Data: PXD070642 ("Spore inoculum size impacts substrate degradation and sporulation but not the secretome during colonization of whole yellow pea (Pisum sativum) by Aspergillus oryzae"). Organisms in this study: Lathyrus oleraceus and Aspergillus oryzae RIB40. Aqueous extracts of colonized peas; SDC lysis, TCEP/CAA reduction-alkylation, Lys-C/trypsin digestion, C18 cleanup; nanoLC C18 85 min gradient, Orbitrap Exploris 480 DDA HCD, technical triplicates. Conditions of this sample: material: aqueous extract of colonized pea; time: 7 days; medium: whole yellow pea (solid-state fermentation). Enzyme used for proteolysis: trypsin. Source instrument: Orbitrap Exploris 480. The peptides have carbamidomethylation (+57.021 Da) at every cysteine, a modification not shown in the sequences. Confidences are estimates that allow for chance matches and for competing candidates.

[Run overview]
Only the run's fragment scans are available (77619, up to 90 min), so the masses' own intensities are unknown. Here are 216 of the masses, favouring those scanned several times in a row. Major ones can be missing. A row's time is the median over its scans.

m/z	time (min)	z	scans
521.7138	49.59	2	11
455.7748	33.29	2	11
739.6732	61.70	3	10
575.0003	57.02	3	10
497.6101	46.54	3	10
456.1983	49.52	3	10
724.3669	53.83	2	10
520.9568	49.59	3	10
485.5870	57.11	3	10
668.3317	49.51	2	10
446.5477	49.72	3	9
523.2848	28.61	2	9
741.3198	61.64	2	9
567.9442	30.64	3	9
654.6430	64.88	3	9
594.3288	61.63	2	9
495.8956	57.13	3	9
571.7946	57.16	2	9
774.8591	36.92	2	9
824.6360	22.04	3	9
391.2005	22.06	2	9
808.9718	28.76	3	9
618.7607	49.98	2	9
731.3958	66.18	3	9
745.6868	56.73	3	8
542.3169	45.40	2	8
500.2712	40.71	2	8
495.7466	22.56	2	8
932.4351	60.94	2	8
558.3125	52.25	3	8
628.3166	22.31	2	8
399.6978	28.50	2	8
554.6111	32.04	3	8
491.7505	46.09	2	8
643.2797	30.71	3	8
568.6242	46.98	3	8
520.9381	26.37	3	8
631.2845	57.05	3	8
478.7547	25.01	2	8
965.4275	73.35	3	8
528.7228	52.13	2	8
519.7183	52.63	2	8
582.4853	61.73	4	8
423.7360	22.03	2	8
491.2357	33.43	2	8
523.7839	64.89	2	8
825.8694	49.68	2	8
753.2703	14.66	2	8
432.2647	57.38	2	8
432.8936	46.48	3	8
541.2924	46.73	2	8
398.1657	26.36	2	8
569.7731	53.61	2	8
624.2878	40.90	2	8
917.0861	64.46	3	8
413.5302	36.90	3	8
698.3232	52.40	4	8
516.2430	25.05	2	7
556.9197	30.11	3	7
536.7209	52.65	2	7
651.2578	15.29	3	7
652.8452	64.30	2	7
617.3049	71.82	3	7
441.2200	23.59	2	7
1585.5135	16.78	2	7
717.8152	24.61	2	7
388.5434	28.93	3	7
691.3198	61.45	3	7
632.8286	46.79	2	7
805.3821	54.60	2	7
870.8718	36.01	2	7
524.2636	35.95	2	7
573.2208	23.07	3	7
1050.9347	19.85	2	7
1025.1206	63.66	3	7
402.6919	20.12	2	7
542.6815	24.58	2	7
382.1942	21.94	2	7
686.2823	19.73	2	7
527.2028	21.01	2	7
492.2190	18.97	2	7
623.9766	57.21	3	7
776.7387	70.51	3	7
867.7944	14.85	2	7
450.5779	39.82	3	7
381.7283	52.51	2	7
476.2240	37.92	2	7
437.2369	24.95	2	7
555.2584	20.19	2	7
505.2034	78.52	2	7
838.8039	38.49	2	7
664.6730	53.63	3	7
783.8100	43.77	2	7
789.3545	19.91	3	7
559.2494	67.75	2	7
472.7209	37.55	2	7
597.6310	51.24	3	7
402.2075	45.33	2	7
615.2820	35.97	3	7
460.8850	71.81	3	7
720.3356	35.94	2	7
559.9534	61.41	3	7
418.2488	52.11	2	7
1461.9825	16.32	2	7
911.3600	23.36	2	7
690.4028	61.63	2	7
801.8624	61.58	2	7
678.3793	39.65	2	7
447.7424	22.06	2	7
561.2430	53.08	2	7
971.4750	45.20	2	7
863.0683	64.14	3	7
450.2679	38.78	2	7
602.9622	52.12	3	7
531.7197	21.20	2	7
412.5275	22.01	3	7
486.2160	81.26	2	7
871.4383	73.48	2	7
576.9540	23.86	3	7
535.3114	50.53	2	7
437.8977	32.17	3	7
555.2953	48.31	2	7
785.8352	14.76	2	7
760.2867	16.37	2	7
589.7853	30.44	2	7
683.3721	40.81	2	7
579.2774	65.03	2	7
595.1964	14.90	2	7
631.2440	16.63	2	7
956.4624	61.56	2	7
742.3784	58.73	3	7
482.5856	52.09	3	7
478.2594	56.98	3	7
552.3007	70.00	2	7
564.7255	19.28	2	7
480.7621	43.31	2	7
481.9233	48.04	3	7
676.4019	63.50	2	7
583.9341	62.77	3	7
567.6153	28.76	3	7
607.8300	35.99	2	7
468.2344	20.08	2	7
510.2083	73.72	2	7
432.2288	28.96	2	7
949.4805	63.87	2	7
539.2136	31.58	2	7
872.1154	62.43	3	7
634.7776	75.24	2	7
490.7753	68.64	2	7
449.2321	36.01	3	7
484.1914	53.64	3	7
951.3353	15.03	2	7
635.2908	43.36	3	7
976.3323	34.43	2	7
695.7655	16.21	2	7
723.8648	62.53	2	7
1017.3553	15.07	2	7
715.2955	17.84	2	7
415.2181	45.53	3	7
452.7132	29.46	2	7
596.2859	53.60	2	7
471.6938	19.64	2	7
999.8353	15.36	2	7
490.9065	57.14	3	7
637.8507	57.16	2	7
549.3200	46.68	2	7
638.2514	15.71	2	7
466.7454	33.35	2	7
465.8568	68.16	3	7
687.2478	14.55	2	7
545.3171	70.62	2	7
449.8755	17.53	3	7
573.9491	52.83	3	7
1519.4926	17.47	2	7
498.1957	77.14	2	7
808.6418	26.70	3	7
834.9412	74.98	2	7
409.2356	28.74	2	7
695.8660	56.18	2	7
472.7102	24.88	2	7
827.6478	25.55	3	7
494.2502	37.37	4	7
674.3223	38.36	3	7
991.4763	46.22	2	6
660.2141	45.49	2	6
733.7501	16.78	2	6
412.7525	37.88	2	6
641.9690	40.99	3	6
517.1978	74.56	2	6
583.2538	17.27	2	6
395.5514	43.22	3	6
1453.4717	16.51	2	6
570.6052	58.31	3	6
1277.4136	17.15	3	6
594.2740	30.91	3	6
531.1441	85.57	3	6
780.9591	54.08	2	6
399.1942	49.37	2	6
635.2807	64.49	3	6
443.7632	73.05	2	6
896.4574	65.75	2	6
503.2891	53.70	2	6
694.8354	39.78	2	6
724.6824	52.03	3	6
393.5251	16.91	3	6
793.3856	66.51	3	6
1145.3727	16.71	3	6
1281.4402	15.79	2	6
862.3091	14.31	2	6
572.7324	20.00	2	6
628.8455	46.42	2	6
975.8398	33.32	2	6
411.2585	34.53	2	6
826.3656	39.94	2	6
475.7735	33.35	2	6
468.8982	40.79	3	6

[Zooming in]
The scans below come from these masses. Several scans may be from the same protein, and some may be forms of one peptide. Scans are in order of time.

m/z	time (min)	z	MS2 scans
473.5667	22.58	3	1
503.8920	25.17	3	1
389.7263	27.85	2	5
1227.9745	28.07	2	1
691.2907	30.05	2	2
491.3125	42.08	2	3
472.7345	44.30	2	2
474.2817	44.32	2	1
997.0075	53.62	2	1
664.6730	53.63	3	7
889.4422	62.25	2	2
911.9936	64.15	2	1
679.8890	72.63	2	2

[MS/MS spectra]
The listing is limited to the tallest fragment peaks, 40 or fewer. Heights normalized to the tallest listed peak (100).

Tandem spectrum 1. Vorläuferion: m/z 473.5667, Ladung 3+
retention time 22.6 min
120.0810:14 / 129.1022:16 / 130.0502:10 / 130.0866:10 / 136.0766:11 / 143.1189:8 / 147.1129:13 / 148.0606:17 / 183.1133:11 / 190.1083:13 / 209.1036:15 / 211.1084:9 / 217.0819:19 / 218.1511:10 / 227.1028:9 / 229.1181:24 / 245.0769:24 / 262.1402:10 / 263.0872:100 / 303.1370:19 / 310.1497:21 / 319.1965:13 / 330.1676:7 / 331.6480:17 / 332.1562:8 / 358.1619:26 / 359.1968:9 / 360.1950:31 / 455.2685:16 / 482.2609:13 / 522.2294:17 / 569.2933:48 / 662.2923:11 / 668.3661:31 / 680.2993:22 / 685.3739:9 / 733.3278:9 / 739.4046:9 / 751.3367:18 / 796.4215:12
Sequence: HATPDTGAVSYTAK - 0.99
Source protein: DNA, SC038 (AO090038000504, Q2U2C8)
Ions assigned: 129.1022 is y1-H2O, 130.0866 is y1-NH3, 136.0766 is imm Y, 147.1129 is y1, 209.1036 is b2, 217.0819 is DT internal, 218.1511 is y2, 303.1370 is b6-H2O^2, 310.1497 is b3, 319.1965 is y3, 331.6480 is b7-H2O^2, 482.2609 is y4, 522.2294 is b5, 569.2933 is y5, 662.2923 is b7-H2O, 668.3661 is y6, 680.2993 is b7, 733.3278 is b8-H2O, 739.4046 is y7, 751.3367 is b8, 796.4215 is y8

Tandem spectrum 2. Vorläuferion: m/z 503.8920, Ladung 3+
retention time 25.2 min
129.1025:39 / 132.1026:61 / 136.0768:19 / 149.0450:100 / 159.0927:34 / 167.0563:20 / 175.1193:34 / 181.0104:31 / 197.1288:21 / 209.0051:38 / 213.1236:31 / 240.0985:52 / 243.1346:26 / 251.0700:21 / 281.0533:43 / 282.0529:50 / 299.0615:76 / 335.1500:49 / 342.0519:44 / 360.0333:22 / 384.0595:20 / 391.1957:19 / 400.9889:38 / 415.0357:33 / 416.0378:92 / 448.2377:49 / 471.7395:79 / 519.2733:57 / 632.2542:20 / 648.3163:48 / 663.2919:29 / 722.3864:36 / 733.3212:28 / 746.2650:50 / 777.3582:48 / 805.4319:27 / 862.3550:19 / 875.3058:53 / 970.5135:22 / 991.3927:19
Sequence: KVDCTEEEALCR - 0.99
Source protein: Protein disulfide-isomerase (pdiA, Q00248)
Ions assigned: 175.1193 is y1, 335.1500 is y2, 448.2377 is y3, 519.2733 is y4, 648.3163 is y5, 733.3212 is b6, 777.3582 is y6, 862.3550 is b7

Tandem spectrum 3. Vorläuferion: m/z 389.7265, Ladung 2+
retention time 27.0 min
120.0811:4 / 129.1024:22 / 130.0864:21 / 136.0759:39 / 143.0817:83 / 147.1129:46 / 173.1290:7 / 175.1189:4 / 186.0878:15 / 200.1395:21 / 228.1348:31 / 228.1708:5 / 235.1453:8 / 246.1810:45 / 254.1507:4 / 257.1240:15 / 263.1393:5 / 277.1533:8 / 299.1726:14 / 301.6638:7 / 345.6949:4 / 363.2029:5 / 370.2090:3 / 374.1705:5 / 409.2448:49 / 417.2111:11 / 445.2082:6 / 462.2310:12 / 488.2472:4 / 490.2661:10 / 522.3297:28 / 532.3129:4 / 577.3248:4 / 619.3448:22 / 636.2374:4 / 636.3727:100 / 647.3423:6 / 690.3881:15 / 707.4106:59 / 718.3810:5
Sequence: AANLYVK - 0.99
Source protein: DNA, SC038 (AO090038000504, Q2U2C8)
Ions assigned: 129.1024 is y1-H2O, 130.0864 is y1-NH3, 136.0759 is imm Y, 143.0817 is b2, 147.1129 is y1, 186.0878 is AN internal, 200.1395 is NL-CO internal, 228.1348 is NL internal, 228.1708 is y2-H2O, 235.1453 is YV-CO internal, 246.1810 is y2, 257.1240 is b3, 263.1393 is YV internal, 277.1533 is LY internal, 299.1726 is ANL internal, 345.6949 is y6-NH3^2, 370.2090 is b4, 409.2448 is y3, 490.2661 is NLYV internal, 522.3297 is y4, 619.3448 is y5-NH3, 636.3727 is y5, 690.3881 is y6-NH3, 707.4106 is y6

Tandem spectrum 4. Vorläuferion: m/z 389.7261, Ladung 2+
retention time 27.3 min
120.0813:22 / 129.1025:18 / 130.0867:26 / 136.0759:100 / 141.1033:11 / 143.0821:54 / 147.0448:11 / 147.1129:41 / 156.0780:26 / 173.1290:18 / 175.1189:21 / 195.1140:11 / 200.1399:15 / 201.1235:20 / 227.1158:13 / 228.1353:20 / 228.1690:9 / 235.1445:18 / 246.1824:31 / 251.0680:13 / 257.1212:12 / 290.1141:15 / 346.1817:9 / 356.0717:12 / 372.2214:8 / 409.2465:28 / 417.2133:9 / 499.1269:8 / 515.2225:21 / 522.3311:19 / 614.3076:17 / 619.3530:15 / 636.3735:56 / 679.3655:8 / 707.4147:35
Same precursor as scan 3 and at about the same time. The peaks in common include scan 3's b2, y1, y2, y3, y4, y5 and y6.
Sequence: AANLYVK - 0.99
Source protein: DNA, SC038 (AO090038000504, Q2U2C8)
Ions assigned: 129.1025 is y1-H2O, 130.0867 is y1-NH3, 136.0759 is imm Y, 143.0821 is b2, 147.1129 is y1, 200.1399 is NL-CO internal, 228.1353 is NL internal, 246.1824 is y2, 409.2465 is y3, 522.3311 is y4, 619.3530 is y5-NH3, 636.3735 is y5, 707.4147 is y6

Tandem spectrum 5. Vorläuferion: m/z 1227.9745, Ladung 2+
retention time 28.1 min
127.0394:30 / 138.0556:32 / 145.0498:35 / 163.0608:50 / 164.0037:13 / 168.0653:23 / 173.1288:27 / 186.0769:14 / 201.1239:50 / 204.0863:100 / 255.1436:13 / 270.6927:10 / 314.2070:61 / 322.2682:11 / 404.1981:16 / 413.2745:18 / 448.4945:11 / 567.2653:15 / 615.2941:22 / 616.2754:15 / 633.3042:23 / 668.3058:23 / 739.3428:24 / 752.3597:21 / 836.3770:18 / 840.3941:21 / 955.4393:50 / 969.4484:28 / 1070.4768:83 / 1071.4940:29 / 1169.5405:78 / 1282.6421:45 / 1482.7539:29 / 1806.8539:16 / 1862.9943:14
Sequence: none found

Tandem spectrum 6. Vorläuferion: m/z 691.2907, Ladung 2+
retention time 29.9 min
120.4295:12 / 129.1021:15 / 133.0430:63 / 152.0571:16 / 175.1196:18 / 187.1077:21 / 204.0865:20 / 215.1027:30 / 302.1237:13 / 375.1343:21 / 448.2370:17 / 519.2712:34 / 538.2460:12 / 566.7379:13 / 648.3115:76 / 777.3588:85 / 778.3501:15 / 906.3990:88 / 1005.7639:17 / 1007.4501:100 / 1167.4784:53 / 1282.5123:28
Relative to scan 2, this peptide measures about 128.09 Da lighter. The peaks in common include scan 2's y1, y3, y4, y5 and y6.
Sequence: VDCTEEEALCR - 0.99
Source protein: Protein disulfide-isomerase (pdiA, Q00248)
Ions assigned: 133.0430 is imm C(cam), 175.1196 is y1, 187.1077 is a2, 215.1027 is b2, 375.1343 is b3, 448.2370 is y3, 519.2712 is y4, 648.3115 is y5, 777.3588 is y6, 906.3990 is y7, 1007.4501 is y8, 1167.4784 is y9, 1282.5123 is y10

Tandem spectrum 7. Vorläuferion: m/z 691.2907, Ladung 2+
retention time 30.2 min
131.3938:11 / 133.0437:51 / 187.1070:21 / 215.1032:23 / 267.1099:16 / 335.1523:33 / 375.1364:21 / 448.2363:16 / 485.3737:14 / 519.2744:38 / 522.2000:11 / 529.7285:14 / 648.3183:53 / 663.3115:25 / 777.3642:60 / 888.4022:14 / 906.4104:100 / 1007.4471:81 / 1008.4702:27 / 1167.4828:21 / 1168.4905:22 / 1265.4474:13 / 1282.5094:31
The same precursor as scan 6 and at about the same time. Shared peaks include that scan's y3, y4, y5, y6, y7, y8, y9 and y10.
Sequence: VDCTEEEALCR - 0.99
Source protein: Protein disulfide-isomerase (pdiA, Q00248)
Ions assigned: 133.0437 is imm C(cam), 187.1070 is a2, 215.1032 is b2, 335.1523 is y2, 375.1364 is b3, 448.2363 is y3, 519.2744 is y4, 648.3183 is y5, 777.3642 is y6, 888.4022 is y7-H2O, 906.4104 is y7, 1007.4471 is y8, 1167.4828 is y9, 1168.4905 is y9+i, 1282.5094 is y10

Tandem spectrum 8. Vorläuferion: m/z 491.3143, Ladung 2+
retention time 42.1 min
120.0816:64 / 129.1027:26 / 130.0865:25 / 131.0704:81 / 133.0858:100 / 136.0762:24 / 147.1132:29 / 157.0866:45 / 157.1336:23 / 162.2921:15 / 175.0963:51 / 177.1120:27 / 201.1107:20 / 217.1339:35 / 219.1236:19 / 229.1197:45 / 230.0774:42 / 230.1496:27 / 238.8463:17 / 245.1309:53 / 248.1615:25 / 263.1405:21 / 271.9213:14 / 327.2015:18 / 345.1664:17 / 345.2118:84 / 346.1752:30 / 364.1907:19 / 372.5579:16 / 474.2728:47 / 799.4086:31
Sequence: unknown

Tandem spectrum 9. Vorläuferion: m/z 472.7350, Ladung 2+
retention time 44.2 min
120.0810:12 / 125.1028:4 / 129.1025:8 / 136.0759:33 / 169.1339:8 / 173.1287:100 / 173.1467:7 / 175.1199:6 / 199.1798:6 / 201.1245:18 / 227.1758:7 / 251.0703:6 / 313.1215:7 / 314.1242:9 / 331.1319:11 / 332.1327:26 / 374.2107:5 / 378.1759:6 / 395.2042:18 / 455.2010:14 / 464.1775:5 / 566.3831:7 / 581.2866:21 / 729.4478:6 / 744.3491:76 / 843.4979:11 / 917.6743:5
Sequence: TVYWYGR - 0.95
Source protein: DNA, SC038 (AO090038000504, Q2U2C8)
Ions assigned: 136.0759 is imm Y, 173.1287 is a2, 175.1199 is y1, 201.1245 is b2, 378.1759 is y3-NH3, 395.2042 is y3, 581.2866 is y4, 744.3491 is y5

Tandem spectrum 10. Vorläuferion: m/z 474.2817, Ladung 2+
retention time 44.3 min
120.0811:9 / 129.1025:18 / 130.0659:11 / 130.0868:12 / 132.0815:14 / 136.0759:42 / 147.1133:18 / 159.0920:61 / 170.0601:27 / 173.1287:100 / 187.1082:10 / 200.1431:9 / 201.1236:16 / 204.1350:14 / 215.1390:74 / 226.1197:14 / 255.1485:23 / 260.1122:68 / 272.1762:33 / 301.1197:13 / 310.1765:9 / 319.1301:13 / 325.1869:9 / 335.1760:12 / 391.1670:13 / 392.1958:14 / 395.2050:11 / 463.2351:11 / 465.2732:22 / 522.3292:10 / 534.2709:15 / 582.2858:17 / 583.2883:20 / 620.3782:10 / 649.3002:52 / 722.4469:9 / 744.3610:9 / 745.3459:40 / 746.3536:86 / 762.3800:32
Sequence: QPSIVLYK - 0.65
Source protein: Protein disulfide-isomerase (pdiA, Q00248), if the peptide is right
Ions assigned: 129.1025 is y1-H2O, 130.0868 is y1-NH3, 136.0759 is imm Y, 147.1133 is y1, 226.1197 is b2, 310.1765 is y2, 465.2732 is parent-H2O^2, 522.3292 is y4, 620.3782 is b6-H2O, 722.4469 is y6
Further peaks fit a co-eluting peptide: WLDAAGMGK, 2+, precursor 474.73. Ions: 204.1350 is y2, 335.1760 is y3, 392.1958 is y4, 463.2351 is y5, 534.2709 is y6, 649.3002 is y7, 762.3800 is y8

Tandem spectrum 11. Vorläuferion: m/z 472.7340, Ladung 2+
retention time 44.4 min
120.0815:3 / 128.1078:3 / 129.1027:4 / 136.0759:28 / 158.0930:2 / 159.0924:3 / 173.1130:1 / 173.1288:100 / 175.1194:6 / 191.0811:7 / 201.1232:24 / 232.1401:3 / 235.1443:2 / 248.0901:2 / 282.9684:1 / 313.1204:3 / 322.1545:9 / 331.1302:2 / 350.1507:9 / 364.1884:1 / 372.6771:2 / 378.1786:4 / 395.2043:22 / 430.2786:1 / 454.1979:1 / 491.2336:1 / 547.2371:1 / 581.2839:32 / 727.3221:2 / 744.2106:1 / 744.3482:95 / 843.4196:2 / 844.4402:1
Same precursor as scan 9 and at about the same time. Shared peaks include scan 9's b2, y1, y3, y4 and y5.
Sequence: TVYWYGR - 0.99
Source protein: DNA, SC038 (AO090038000504, Q2U2C8)
Ions assigned: 136.0759 is imm Y, 158.0930 is y1-NH3, 159.0924 is imm W, 173.1288 is a2, 175.1194 is y1, 201.1232 is b2, 232.1401 is y2, 322.1545 is YW-CO internal, 350.1507 is YW internal, 364.1884 is b3, 372.6771 is y5^2, 378.1786 is y3-NH3, 395.2043 is y3, 581.2839 is y4, 727.3221 is y5-NH3, 744.3482 is y5, 843.4196 is y6

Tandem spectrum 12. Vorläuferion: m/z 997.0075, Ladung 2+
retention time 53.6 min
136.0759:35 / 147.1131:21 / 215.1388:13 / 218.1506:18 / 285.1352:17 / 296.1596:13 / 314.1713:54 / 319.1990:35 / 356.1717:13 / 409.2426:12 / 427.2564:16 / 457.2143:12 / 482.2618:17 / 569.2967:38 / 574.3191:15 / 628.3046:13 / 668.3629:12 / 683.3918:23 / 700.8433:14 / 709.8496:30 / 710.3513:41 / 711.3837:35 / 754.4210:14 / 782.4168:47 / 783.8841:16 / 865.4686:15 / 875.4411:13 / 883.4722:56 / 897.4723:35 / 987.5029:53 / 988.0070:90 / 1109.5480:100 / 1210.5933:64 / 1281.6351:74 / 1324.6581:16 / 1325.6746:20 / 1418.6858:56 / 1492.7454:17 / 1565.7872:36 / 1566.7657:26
Sequence: EIAIFHATPDTGAVSYTAK picked at isotope +1 - 0.99
Source protein: DNA, SC038 (AO090038000504, Q2U2C8)
Ions assigned: 136.0759 is imm Y, 147.1131 is y1, 215.1388 is a2, 218.1506 is y2, 285.1352 is FH internal, 296.1596 is b3-H2O, 314.1713 is b3, 319.1990 is y3, 356.1717 is FHA internal, 409.2426 is b4-H2O, 427.2564 is b4, 482.2618 is y4, 569.2967 is y5, 574.3191 is b5, 668.3629 is y6, 683.3918 is a6, 700.8433 is y14-H2O^2, 709.8496 is y14^2, 710.3513 is y14^2+i, 711.3837 is b6, 754.4210 is a7, 782.4168 is b7, 865.4686 is b8-H2O, 875.4411 is y17^2, 883.4722 is b8, 897.4723 is y9, 987.5029 is parent-H2O^2, 988.0070 is parent-NH3^2, 1109.5480 is y11, 1210.5933 is y12, 1281.6351 is y13, 1324.6581 is b13, 1418.6858 is y14, 1492.7454 is b15-H2O

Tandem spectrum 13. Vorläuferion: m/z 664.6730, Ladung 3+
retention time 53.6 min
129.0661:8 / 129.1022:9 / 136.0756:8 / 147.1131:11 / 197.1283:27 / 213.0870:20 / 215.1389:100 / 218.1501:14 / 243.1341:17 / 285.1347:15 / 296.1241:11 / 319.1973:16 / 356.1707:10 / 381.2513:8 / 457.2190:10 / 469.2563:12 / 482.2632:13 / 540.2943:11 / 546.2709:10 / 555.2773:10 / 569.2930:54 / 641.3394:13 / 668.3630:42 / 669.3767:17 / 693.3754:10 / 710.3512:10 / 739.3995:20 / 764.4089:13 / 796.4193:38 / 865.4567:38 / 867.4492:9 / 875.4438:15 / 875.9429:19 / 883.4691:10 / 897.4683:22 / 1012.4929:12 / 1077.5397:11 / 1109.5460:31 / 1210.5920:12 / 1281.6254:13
Compared with scan 1, this peptide measures about 573.32 Da heavier. The peaks in common include scan 1's y1, y2, y3, y4, y5, y6, y7 and y8. Shifted by that mass: that scan's b3 to 883.4691 (b8 here).
Sequence: EIAIFHATPDTGAVSYTAK - 0.99
Source protein: DNA, SC038 (AO090038000504, Q2U2C8)
Ions assigned: 129.0661 is GA internal, 129.1022 is y1-H2O, 136.0756 is imm Y, 147.1131 is y1, 213.0870 is PD internal, 215.1389 is a2, 218.1501 is y2, 243.1341 is b2, 285.1347 is FH internal, 319.1973 is y3, 356.1707 is FHA internal, 457.2190 is FHAT internal, 469.2563 is AIFH internal, 482.2632 is y4, 546.2709 is y11-H2O^2, 555.2773 is y11^2, 569.2930 is y5, 668.3630 is y6, 693.3754 is b6-H2O, 739.3995 is y7, 764.4089 is b7-H2O, 796.4193 is y8, 865.4567 is b8-H2O, 875.4438 is y17^2, 875.9429 is y17^2+i, 883.4691 is b8, 897.4683 is y9, 1012.4929 is y10, 1077.5397 is b10-H2O, 1109.5460 is y11, 1210.5920 is y12, 1281.6254 is y13

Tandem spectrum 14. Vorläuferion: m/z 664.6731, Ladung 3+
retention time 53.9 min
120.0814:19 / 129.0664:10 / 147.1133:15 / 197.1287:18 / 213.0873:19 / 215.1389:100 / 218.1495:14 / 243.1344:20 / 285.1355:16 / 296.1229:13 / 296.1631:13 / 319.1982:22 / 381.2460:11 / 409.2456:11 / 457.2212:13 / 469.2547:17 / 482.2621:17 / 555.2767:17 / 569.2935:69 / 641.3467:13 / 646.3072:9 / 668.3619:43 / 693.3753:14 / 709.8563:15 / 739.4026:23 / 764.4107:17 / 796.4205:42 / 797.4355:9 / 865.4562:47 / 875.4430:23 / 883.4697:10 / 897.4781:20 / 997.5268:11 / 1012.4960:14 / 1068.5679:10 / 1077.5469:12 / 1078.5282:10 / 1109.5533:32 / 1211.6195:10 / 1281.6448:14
Same precursor as scan 13 and at about the same time. Shared peaks include scan 13's y7, y8, y9, y10, y11, y11^2, y13 and y17^2.
Sequence: EIAIFHATPDTGAVSYTAK - 0.99
Source protein: DNA, SC038 (AO090038000504, Q2U2C8)
Ions assigned: 120.0814 is imm F, 129.0664 is GA internal, 147.1133 is y1, 213.0873 is PD internal, 215.1389 is a2, 218.1495 is y2, 243.1344 is b2, 285.1355 is FH internal, 296.1631 is b3-H2O, 319.1982 is y3, 409.2456 is b4-H2O, 457.2212 is FHAT internal, 469.2547 is AIFH internal, 482.2621 is y4, 555.2767 is y11^2, 569.2935 is y5, 668.3619 is y6, 693.3753 is b6-H2O, 709.8563 is y14^2, 739.4026 is y7, 764.4107 is b7-H2O, 796.4205 is y8, 865.4562 is b8-H2O, 875.4430 is y17^2, 883.4697 is b8, 897.4781 is y9, 1012.4960 is y10, 1077.5469 is b10-H2O, 1109.5533 is y11, 1281.6448 is y13

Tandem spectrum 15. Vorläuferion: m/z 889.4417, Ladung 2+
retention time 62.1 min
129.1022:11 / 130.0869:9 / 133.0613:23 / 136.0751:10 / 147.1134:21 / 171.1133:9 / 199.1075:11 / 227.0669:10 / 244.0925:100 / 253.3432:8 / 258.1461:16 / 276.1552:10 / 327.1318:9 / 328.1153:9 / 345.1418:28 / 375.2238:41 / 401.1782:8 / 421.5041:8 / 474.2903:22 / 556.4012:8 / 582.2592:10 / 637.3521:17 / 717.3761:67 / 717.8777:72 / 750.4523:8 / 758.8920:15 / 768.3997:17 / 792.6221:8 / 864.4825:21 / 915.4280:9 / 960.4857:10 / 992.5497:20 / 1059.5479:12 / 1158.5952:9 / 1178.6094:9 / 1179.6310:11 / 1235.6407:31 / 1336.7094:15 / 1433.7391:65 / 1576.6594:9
Sequence: DQTPTGWQNLYVVEK - 0.99
Source protein: DNA, SC038 (AO090038000504, Q2U2C8)
Ions assigned: 129.1022 is y1-H2O, 130.0869 is y1-NH3, 136.0751 is imm Y, 147.1134 is y1, 171.1133 is TP-CO internal, 199.1075 is TP internal, 227.0669 is b2-NH3, 244.0925 is b2, 258.1461 is y2-H2O, 276.1552 is y2, 327.1318 is b3-H2O, 328.1153 is b3-NH3, 345.1418 is b3, 375.2238 is y3, 474.2903 is y4, 582.2592 is b6-H2O, 637.3521 is y5, 717.3761 is y12^2, 717.8777 is y12^2+i, 750.4523 is y6, 758.8920 is y13-H2O^2, 864.4825 is y7, 992.5497 is y8, 1178.6094 is y9, 1235.6407 is y10, 1336.7094 is y11, 1433.7391 is y12

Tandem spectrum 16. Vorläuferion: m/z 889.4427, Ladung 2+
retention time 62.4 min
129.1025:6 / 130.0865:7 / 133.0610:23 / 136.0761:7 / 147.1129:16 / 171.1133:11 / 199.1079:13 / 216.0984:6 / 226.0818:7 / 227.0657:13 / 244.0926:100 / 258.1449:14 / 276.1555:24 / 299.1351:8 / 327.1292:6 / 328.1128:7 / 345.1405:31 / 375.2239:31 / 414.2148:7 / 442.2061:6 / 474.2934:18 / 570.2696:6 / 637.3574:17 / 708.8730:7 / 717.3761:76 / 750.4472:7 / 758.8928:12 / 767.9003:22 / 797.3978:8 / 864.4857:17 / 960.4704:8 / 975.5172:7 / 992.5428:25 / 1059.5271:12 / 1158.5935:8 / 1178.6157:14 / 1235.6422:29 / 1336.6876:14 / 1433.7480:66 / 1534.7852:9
Same precursor as scan 15 and at about the same time. Shared peaks include that scan's y6, y7, y8, y9, y10, y11, y12 and y12^2.
Sequence: DQTPTGWQNLYVVEK - 0.99
Source protein: DNA, SC038 (AO090038000504, Q2U2C8)
Ions assigned: 129.1025 is y1-H2O, 130.0865 is y1-NH3, 136.0761 is imm Y, 147.1129 is y1, 171.1133 is TP-CO internal, 199.1079 is TP internal, 216.0984 is a2, 226.0818 is b2-H2O, 227.0657 is b2-NH3, 244.0926 is b2, 258.1449 is y2-H2O, 276.1555 is y2, 327.1292 is b3-H2O, 328.1128 is b3-NH3, 345.1405 is b3, 375.2239 is y3, 442.2061 is PTGW internal, 474.2934 is y4, 570.2696 is PTGWQ internal, 637.3574 is y5, 717.3761 is y12^2, 750.4472 is y6, 758.8928 is y13-H2O^2, 767.9003 is y13^2, 864.4857 is y7, 975.5172 is y8-NH3, 992.5428 is y8, 1178.6157 is y9, 1235.6422 is y10, 1336.6876 is y11, 1433.7480 is y12, 1534.7852 is y13

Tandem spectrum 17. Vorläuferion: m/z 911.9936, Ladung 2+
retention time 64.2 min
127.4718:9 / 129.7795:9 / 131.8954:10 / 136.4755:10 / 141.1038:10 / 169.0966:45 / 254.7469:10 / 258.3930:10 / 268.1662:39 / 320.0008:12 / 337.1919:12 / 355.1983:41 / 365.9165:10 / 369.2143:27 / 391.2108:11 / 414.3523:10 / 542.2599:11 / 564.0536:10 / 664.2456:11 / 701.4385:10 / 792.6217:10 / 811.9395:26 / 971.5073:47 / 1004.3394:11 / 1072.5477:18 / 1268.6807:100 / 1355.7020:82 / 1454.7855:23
Sequence: SLPAVSPVTPENLEEIK - 0.90
Source protein: Protein disulfide-isomerase (pdiA, Q00248)
Ions assigned: 141.1038 is PA-CO internal, 169.0966 is PA internal, 268.1662 is PAV internal, 355.1983 is PAVS internal, 369.2143 is b4, 811.9395 is y15^2, 971.5073 is y8, 1072.5477 is y9, 1268.6807 is y11, 1355.7020 is y12, 1454.7855 is y13

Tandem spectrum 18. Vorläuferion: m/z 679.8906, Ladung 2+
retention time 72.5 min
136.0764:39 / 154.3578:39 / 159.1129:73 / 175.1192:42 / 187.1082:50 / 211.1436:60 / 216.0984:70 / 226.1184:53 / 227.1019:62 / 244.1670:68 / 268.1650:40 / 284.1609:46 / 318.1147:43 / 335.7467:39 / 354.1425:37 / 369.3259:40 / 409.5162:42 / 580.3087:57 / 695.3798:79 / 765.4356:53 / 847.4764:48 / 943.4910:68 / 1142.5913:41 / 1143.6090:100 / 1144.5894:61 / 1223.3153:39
Sequence: unassigned

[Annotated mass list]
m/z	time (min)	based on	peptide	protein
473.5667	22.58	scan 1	HATPDTGAVSYTAK	DNA, SC038 (Q2U2C8)
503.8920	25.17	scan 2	KVDCTEEEALCR	pdiA
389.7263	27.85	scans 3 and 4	AANLYVK	DNA, SC038 (Q2U2C8)
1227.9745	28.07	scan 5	no label	-
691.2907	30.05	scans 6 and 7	VDCTEEEALCR	pdiA
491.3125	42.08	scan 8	no label	-
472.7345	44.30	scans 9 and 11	TVYWYGR	DNA, SC038 (Q2U2C8)
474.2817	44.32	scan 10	QPSIVLYK (uncertain)	pdiA, if the peptide is right
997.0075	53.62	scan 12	EIAIFHATPDTGAVSYTAK picked at isotope +1	DNA, SC038 (Q2U2C8)
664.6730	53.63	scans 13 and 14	EIAIFHATPDTGAVSYTAK	DNA, SC038 (Q2U2C8)
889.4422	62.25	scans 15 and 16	DQTPTGWQNLYVVEK	DNA, SC038 (Q2U2C8)
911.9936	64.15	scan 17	SLPAVSPVTPENLEEIK	pdiA
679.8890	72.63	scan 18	no label	-

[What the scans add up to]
- Scans 1, 3, 4, 9, 11, 12, 13, 14, 15 and 16: 5 peptides of DNA, SC038 (AO090038000504, Q2U2C8). These scans cover residues 53-86, 138-144 and 151-157 of its 162 residues.
- Scans 2, 6, 7 and 17: 3 peptides of Protein disulfide-isomerase (pdiA, Q00248). These scans cover residues 84-95 and 134-150 of its 515 residues. Scan 10 may belong here too.